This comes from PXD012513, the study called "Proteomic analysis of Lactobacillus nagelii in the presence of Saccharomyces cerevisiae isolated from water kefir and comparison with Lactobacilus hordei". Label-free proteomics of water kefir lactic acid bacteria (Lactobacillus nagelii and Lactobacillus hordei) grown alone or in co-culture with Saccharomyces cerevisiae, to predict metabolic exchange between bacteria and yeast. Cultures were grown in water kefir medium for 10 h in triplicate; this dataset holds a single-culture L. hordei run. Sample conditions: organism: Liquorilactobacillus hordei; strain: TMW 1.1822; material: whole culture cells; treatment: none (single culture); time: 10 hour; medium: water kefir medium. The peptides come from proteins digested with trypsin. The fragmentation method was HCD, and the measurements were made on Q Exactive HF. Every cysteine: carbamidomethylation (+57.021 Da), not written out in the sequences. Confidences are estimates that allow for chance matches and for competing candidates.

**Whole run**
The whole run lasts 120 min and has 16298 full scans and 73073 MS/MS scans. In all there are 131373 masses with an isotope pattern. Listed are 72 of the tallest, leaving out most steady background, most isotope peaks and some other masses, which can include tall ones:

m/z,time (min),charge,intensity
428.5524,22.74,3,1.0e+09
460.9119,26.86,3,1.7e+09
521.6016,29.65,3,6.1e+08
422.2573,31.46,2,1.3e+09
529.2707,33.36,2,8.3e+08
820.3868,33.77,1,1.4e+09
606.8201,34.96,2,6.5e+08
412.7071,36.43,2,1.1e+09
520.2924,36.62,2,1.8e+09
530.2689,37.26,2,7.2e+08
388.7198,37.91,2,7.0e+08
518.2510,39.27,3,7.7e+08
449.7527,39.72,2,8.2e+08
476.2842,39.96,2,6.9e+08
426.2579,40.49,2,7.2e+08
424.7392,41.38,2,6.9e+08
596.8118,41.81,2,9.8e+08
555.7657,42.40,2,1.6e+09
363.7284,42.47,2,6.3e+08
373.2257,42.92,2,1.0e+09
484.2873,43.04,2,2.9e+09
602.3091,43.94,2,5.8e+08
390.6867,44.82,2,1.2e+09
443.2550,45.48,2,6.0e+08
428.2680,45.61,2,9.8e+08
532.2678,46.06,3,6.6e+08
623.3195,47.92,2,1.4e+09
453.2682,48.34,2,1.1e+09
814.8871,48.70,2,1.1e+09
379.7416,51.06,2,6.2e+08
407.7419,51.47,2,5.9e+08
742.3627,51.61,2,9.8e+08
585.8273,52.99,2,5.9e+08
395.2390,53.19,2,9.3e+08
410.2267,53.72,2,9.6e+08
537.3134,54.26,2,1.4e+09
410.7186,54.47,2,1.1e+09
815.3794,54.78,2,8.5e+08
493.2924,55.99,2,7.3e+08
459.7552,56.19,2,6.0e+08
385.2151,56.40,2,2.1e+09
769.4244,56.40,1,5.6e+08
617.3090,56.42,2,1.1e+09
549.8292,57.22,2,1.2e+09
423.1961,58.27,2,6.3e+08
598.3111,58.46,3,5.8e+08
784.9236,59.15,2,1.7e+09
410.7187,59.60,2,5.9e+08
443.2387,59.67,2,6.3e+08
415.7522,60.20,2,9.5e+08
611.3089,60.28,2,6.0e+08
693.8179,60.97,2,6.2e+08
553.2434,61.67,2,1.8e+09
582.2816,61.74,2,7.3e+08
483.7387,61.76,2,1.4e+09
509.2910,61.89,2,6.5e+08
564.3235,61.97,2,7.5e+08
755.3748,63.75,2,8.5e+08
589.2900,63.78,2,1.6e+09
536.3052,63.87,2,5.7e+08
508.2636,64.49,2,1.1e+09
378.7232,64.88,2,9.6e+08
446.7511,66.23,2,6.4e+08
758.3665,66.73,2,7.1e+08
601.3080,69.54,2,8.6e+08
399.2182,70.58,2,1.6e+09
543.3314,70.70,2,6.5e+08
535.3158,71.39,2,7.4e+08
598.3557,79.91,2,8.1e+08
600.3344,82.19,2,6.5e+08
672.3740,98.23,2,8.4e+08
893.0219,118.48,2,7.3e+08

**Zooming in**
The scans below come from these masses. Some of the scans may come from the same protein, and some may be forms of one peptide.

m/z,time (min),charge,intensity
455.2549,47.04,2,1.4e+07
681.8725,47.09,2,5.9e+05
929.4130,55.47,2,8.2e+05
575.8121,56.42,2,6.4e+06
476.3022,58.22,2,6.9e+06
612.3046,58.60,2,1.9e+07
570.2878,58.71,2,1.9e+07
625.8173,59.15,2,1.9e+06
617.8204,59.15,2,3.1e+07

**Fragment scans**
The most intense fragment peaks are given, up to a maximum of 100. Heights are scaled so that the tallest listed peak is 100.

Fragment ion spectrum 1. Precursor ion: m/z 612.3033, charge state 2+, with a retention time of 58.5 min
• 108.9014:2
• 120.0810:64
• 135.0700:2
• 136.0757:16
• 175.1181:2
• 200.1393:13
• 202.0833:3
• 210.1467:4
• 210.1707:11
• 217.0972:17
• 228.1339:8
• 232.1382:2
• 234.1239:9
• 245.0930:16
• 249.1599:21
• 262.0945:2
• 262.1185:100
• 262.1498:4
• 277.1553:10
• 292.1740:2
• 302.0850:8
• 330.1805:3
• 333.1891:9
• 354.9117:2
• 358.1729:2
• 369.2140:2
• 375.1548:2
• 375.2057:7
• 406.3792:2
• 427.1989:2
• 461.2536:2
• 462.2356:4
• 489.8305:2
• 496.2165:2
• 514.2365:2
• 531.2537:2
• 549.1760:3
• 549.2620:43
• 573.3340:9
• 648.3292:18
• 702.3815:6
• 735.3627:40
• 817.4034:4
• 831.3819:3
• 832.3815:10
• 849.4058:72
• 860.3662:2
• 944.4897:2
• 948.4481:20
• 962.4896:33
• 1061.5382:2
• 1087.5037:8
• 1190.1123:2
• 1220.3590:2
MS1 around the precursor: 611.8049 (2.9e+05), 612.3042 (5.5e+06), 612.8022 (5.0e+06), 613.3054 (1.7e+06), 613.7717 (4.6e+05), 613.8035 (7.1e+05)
Peak identities:
175.1181: y1+
232.1382: y2+
333.1891: y3+
462.2356: y4+
549.2620: y5+
648.3292: y6+
735.3627: y7+
849.4058: y8+
962.4896: y9+
262.1185: b2+
375.2057: b3+
531.2537: y5-H2O+
831.3819: y8-H2O+
832.3815: y8-NH3+
944.4897: y9-H2O+
245.0930: b2-NH3+
358.1729: b3-NH3+
234.1239: a2+
200.1393: int NI-CO
202.0833: int NS
228.1339: int NI
120.0810: immonium F
Possible sequences: {"FNINSVSETGR": 0.99}
Source protein: DNA gyrase subunit A (gyrA, A0A3S6QLM6, Liquorilactobacillus hordei)

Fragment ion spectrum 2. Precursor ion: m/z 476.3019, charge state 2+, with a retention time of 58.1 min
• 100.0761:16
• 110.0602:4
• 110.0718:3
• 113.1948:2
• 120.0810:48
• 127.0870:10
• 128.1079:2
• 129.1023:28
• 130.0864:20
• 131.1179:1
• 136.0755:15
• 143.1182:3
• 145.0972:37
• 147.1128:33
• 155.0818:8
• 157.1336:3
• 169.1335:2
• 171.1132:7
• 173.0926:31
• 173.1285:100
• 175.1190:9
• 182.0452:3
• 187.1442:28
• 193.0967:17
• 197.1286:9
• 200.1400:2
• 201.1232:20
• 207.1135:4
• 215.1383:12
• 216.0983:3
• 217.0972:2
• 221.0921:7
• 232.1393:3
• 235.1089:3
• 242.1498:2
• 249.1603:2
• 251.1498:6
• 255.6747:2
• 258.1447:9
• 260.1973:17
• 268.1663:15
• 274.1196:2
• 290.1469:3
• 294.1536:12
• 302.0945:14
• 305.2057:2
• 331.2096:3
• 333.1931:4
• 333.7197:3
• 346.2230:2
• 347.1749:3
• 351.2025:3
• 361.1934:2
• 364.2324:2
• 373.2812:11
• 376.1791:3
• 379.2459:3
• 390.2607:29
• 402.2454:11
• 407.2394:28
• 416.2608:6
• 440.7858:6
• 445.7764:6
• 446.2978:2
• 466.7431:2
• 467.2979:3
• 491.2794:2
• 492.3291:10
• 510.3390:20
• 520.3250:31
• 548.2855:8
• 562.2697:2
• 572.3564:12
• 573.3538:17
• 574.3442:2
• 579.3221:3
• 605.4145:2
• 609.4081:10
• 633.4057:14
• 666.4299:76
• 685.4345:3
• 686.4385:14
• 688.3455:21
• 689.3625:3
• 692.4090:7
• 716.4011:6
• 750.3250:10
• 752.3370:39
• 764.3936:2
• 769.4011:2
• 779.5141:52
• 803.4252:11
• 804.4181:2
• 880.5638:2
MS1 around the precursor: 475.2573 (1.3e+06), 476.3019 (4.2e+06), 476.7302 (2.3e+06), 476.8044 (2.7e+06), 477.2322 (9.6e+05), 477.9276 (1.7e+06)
Peak identities:
147.1128: y1+
260.1973: y2+
373.2812: y3+
510.3390: y4+
255.6747: y4++
609.4081: y5+
305.2057: y5++
666.4299: y6+
333.7197: y6++
779.5141: y7+
390.2607: y7++
880.5638: y8+
440.7858: y8++
173.0926: b2+
579.3221: b6+
692.4090: b7+
129.1023: y1-H2O+
130.0864: y1-NH3+
492.3291: y4-H2O+
155.0818: b2-H2O+
268.1663: b3-H2O+
145.0972: a2+
467.2979: parent-H2O++
294.1536: int GVH
364.2324: int HLI
407.2394: int LGVH
110.0718: immonium H
Possible sequences: {"ATLGVHLIK": 0.99}
Source protein: DNA gyrase subunit A (gyrA, A0A3S6QLM6, Liquorilactobacillus hordei)
Likely co-fragmented peptide: FVHTLNGSGLAVGR [z=3] - y1+ 175.1190, y2+ 232.1393, y3+ 331.2096, y4+ 402.2454, y8+ 716.4011, b7+ 769.4011

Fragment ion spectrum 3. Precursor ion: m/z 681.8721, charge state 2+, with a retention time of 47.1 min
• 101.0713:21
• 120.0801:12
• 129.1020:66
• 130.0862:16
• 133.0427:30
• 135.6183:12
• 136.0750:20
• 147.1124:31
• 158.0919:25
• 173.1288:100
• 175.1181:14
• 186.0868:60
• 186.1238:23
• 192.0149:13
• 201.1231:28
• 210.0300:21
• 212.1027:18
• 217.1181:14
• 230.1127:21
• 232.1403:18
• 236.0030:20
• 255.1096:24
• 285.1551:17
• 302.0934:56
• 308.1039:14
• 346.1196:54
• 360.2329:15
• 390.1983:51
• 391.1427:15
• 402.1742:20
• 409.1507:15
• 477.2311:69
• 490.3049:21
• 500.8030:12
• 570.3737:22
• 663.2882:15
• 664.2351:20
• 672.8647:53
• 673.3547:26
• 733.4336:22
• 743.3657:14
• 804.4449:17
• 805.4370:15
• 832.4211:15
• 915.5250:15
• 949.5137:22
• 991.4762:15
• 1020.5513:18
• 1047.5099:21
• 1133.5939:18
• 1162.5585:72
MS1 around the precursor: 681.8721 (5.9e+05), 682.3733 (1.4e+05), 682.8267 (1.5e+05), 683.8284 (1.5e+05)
Peak identities:
175.1181: y1+
232.1403: y2+
360.2329: y3+
570.3737: y5+
733.4336: y6+
949.5137: y8+
1020.5513: y9+
230.1127: b2+
158.0919: y1-NH3+
212.1027: b2-H2O+
101.0713: a1+
672.8647: parent-H2O++
673.3547: parent-NH3++
136.0750: immonium Y
Possible sequences: {"QTLASEYPIKGR": 0.99}
Source protein: DNA gyrase subunit A (gyrA, A0A3S6QLM6, Liquorilactobacillus hordei)

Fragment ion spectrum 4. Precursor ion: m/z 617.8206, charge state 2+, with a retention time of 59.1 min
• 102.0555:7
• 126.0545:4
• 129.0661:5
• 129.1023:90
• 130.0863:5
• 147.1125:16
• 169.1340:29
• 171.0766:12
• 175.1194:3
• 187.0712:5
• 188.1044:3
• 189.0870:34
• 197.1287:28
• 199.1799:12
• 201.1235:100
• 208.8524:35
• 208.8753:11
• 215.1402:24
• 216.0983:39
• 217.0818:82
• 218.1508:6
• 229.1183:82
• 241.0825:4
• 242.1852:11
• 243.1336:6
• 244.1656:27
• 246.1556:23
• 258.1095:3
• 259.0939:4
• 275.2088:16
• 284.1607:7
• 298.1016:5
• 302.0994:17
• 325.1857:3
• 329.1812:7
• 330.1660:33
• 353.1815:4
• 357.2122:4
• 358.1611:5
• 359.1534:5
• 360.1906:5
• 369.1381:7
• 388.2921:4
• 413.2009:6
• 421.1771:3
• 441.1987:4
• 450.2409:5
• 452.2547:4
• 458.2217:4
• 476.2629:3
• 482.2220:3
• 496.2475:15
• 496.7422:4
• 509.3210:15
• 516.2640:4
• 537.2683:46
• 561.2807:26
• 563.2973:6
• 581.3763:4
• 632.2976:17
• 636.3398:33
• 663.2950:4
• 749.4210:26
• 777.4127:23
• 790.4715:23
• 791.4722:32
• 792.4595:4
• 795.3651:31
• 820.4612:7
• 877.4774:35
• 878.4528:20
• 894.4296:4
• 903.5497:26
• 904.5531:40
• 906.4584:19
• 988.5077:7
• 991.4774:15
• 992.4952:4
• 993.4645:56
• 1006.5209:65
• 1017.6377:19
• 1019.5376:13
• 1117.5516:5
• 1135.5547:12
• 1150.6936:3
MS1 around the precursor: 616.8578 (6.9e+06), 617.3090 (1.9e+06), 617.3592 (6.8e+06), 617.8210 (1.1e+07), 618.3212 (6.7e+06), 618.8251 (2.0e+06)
Peak identities:
147.1125: y1+
218.1508: y2+
450.2409: y4+
537.2683: y5+
636.3398: y6+
749.4210: y7+
820.4612: y8+
877.4774: y9+
1006.5209: y10+
1135.5547: y11+
229.1183: b2+
358.1611: b3+
129.1023: y1-H2O+
130.0863: y1-NH3+
988.5077: y10-H2O+
1117.5516: y11-H2O+
201.1235: a2+
330.1660: a3+
258.1095: int EGA
102.0555: immonium E
Possible sequences: {"VEEGALVSTMAK": 0.99}
Source protein: DNA gyrase subunit A (gyrA, A0A3S6QLM6, Liquorilactobacillus hordei)
Likely co-fragmented peptide: EIPVYAEADAR [z=2] - y1+ 175.1194, b2+ 243.1336, y2+ 246.1556, y6+ 632.2976, y7+ 795.3651, y8+ 894.4296, y9+ 991.4774

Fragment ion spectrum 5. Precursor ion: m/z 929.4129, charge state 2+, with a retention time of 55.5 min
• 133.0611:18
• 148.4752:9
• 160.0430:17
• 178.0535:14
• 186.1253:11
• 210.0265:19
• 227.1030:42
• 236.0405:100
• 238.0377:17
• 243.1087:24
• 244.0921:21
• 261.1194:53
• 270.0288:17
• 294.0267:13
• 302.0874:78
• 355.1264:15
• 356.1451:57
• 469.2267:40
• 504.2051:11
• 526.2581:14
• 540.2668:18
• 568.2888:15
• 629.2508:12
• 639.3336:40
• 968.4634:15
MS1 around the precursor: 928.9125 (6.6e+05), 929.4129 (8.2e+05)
Peak identities:
133.0611: y1+
261.1194: y2+
504.2051: y4+
526.2581: b5+
639.3336: b6+
968.4634: b9+
243.1087: y2-H2O+
244.0921: y2-NH3+
356.1451: int PEE
469.2267: int PEEI
540.2668: int PEEIA
Possible sequences: {"VAPEEIAEEQEQNEQN selected as M+1": 0.90}
Source protein: DNA gyrase subunit A (gyrA, A0A3S6QLM6, Liquorilactobacillus hordei)

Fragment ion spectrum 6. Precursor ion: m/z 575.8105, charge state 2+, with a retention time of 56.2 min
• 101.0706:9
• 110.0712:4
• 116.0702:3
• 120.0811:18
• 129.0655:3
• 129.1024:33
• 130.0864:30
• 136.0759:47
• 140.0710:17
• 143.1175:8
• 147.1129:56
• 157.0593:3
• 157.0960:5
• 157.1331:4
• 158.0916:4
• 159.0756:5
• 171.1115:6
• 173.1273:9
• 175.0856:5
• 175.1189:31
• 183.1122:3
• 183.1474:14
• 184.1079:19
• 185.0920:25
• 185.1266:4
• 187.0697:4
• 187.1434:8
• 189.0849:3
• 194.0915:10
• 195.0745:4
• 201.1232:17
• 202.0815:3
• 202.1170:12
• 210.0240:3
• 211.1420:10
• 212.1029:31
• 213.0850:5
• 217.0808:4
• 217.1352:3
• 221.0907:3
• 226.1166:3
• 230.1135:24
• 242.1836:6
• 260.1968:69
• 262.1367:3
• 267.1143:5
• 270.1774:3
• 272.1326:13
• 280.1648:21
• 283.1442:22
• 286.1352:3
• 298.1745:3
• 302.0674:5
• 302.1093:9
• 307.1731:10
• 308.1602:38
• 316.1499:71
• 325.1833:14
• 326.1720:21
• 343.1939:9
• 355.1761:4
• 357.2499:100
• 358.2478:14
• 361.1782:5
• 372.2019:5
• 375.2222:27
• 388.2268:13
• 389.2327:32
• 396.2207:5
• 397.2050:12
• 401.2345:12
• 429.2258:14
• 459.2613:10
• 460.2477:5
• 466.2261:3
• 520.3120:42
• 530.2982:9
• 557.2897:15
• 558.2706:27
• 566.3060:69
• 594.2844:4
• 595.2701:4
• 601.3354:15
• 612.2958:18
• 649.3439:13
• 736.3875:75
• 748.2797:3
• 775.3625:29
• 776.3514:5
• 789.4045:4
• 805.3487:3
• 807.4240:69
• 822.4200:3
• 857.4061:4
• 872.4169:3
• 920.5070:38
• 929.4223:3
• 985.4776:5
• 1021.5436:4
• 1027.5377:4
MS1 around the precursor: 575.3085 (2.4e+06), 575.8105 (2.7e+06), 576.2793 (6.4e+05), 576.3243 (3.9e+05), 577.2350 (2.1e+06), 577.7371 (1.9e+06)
Peak identities:
147.1129: y1+
260.1968: y2+
357.2499: y3+
520.3120: y4+
325.1833: y5++
736.3875: y6+
807.4240: y7+
920.5070: y8+
230.1135: b2+
343.1939: b3+
129.1024: y1-H2O+
130.0864: y1-NH3+
212.1029: b2-H2O+
213.0850: b2-NH3+
326.1720: b3-NH3+
396.2207: b4-H2O+
397.2050: b4-NH3+
612.2958: b6-H2O+
775.3625: b7-H2O+
776.3514: b7-NH3+
872.4169: b8-H2O+
101.0706: a1+
202.1170: a2+
566.3060: parent-H2O++
157.1331: int LA-CO
159.0756: int AS
183.1474: int PI-CO
185.1266: int LA
189.0849: int SE-CO
211.1420: int PI
217.0808: int SE
136.0759: immonium Y
Possible sequences: {"QTLASEYPIK selected as M+1": 0.99}
Source protein: DNA gyrase subunit A (gyrA, A0A3S6QLM6, Liquorilactobacillus hordei)

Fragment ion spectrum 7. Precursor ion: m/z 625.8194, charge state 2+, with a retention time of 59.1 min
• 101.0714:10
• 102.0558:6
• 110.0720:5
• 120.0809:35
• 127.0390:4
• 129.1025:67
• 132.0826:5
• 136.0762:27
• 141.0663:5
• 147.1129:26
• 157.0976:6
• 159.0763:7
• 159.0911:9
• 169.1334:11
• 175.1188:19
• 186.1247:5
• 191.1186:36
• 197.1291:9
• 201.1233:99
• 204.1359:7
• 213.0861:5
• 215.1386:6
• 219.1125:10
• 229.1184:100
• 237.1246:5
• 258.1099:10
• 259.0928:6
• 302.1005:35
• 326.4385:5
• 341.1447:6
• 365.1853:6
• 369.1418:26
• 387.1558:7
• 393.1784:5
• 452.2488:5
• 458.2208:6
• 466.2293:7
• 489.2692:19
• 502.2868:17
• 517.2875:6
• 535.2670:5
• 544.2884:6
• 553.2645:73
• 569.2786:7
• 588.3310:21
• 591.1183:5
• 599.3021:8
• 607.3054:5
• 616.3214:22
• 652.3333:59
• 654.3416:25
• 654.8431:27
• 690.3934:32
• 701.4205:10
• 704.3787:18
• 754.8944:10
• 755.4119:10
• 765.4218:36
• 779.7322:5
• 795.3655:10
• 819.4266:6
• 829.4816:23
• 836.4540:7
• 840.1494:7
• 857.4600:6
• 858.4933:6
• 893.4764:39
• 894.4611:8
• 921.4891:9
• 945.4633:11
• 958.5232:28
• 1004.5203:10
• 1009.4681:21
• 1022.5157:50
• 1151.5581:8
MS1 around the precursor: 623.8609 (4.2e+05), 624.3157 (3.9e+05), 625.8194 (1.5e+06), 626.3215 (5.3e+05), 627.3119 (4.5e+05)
Relative to scan 4, the neutral mass is about 16.00 Da heavier. The peaks in common include that scan's b2+ and y1+. Moved by the same mass: scan 4's y4+ to 466.2293, y5+ to 553.2645, y6+ to 652.3333, y7+ to 765.4218, y8+ to 836.4540.
Peak identities:
147.1129: y1+
365.1853: y3+
466.2293: y4+
553.2645: y5+
652.3333: y6+
765.4218: y7+
836.4540: y8+
893.4764: y9+
1022.5157: y10+
1151.5581: y11+
229.1184: b2+
599.3021: b6+
129.1025: y1-H2O+
489.2692: y5-CH4SO+
588.3310: y6-CH4SO+
701.4205: y7-CH4SO+
819.4266: y8-NH3+
829.4816: y9-CH4SO+
958.5232: y10-CH4SO+
201.1233: a2+
258.1099: int EGA
259.0928: int EE
102.0558: immonium E
Possible sequences: {"VEEGALVSTM[Oxidation]AK": 0.99}
Source protein: DNA gyrase subunit A (gyrA, A0A3S6QLM6, Liquorilactobacillus hordei)

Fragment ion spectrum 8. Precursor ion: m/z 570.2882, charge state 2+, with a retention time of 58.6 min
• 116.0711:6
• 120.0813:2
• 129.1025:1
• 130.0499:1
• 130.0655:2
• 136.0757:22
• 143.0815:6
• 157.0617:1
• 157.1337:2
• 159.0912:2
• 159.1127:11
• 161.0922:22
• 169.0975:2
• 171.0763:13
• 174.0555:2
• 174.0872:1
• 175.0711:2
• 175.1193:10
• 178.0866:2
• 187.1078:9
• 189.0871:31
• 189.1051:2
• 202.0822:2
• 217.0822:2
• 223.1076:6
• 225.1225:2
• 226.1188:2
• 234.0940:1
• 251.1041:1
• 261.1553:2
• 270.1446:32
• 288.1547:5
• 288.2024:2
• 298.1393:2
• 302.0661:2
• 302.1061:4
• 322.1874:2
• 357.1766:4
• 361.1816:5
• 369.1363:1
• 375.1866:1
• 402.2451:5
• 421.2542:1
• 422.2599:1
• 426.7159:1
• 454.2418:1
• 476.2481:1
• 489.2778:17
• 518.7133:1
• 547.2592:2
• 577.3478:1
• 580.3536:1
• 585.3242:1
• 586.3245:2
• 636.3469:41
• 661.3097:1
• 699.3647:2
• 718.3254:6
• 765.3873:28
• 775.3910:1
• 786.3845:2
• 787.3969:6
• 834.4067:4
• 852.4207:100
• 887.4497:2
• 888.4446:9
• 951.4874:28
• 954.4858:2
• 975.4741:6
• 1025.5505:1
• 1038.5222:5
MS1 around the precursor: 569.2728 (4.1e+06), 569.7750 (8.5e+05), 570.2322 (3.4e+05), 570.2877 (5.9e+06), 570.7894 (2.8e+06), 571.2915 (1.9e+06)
Peak identities:
175.1193: y1+
288.2024: y2+
402.2451: y3+
489.2778: y4+
636.3469: y5+
765.3873: y6+
852.4207: y7+
426.7159: y7++
951.4874: y8+
476.2481: y8++
1038.5222: y9+
189.0871: b2+
288.1547: b3+
375.1866: b4+
834.4067: y7-H2O+
171.0763: b2-H2O+
270.1446: b3-H2O+
357.1766: b4-H2O+
161.0922: a2+
159.1127: int SV-CO
169.0975: int SV-H2O
174.0872: int SN-CO
187.1078: int SV
202.0822: int SN
217.0822: int SE
120.0813: immonium F
Possible sequences: {"TSVSEFSNIR": 0.99}
Source protein: DNA gyrase subunit A (gyrA, A0A3S6QLM6, Liquorilactobacillus hordei)

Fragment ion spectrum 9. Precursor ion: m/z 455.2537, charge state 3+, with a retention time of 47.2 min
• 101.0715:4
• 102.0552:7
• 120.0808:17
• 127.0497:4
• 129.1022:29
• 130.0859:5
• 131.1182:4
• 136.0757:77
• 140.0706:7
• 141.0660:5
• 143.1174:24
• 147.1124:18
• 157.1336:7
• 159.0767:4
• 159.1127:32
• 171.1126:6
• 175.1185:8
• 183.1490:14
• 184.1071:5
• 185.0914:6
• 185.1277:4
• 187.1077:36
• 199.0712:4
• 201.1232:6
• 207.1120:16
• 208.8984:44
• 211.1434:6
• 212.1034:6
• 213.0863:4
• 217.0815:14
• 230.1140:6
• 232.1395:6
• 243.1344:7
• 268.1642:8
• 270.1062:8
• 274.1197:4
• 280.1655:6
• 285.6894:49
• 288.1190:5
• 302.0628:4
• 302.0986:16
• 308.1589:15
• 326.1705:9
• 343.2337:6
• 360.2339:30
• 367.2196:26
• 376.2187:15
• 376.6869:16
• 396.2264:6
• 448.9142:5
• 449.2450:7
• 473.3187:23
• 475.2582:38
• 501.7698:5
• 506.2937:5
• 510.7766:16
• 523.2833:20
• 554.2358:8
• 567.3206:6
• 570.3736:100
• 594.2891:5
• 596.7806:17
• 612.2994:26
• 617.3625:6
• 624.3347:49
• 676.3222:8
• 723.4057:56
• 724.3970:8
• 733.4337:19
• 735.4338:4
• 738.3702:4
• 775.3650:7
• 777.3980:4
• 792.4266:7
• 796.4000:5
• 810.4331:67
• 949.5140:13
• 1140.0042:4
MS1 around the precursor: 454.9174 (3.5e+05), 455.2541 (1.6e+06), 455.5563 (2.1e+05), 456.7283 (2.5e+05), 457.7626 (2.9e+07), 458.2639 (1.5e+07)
Peak identities:
175.1185: y1+
232.1395: y2+
360.2339: y3+
473.3187: y4+
570.3736: y5+
285.6894: y5++
733.4337: y6+
367.2196: y6++
949.5140: y8+
475.2582: y8++
510.7766: y9++
567.3206: y10++
230.1140: b2+
501.7698: y9-H2O++
212.1034: b2-H2O+
213.0863: b2-NH3+
326.1705: b3-NH3+
396.2264: b4-H2O+
612.2994: b6-H2O+
775.3650: b7-H2O+
101.0715: a1+
448.9142: parent-H2O+++
449.2450: parent-NH3+++
141.0660: int AS-H2O
157.1336: int LA-CO
159.0767: int AS
183.1490: int PI-CO
185.1277: int LA
199.0712: int SE-H2O
211.1434: int PI
217.0815: int SE
270.1062: int ASE-H2O
288.1190: int ASE
102.0552: immonium E
136.0757: immonium Y
Possible sequences: {"QTLASEYPIKGR selected as M+1": 0.99}
Source protein: DNA gyrase subunit A (gyrA, A0A3S6QLM6, Liquorilactobacillus hordei)

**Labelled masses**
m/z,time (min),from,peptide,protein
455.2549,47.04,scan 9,QTLASEYPIKGR selected as M+1,gyrA
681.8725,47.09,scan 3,QTLASEYPIKGR,gyrA
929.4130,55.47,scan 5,VAPEEIAEEQEQNEQN selected as M+1,gyrA
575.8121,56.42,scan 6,QTLASEYPIK selected as M+1,gyrA
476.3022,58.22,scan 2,ATLGVHLIK,gyrA
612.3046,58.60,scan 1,FNINSVSETGR,gyrA
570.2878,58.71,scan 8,TSVSEFSNIR,gyrA
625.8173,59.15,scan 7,VEEGALVSTM[Oxidation]AK,gyrA
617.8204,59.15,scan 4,VEEGALVSTMAK,gyrA

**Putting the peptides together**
- Scans 1, 2, 3, 4, 5, 6, 7, 8 and 9: 7 peptides of DNA gyrase subunit A (gyrA, A0A3S6QLM6, Liquorilactobacillus hordei). These scans cover residues 626-635, 723-734 and 775-822 of its 822 residues.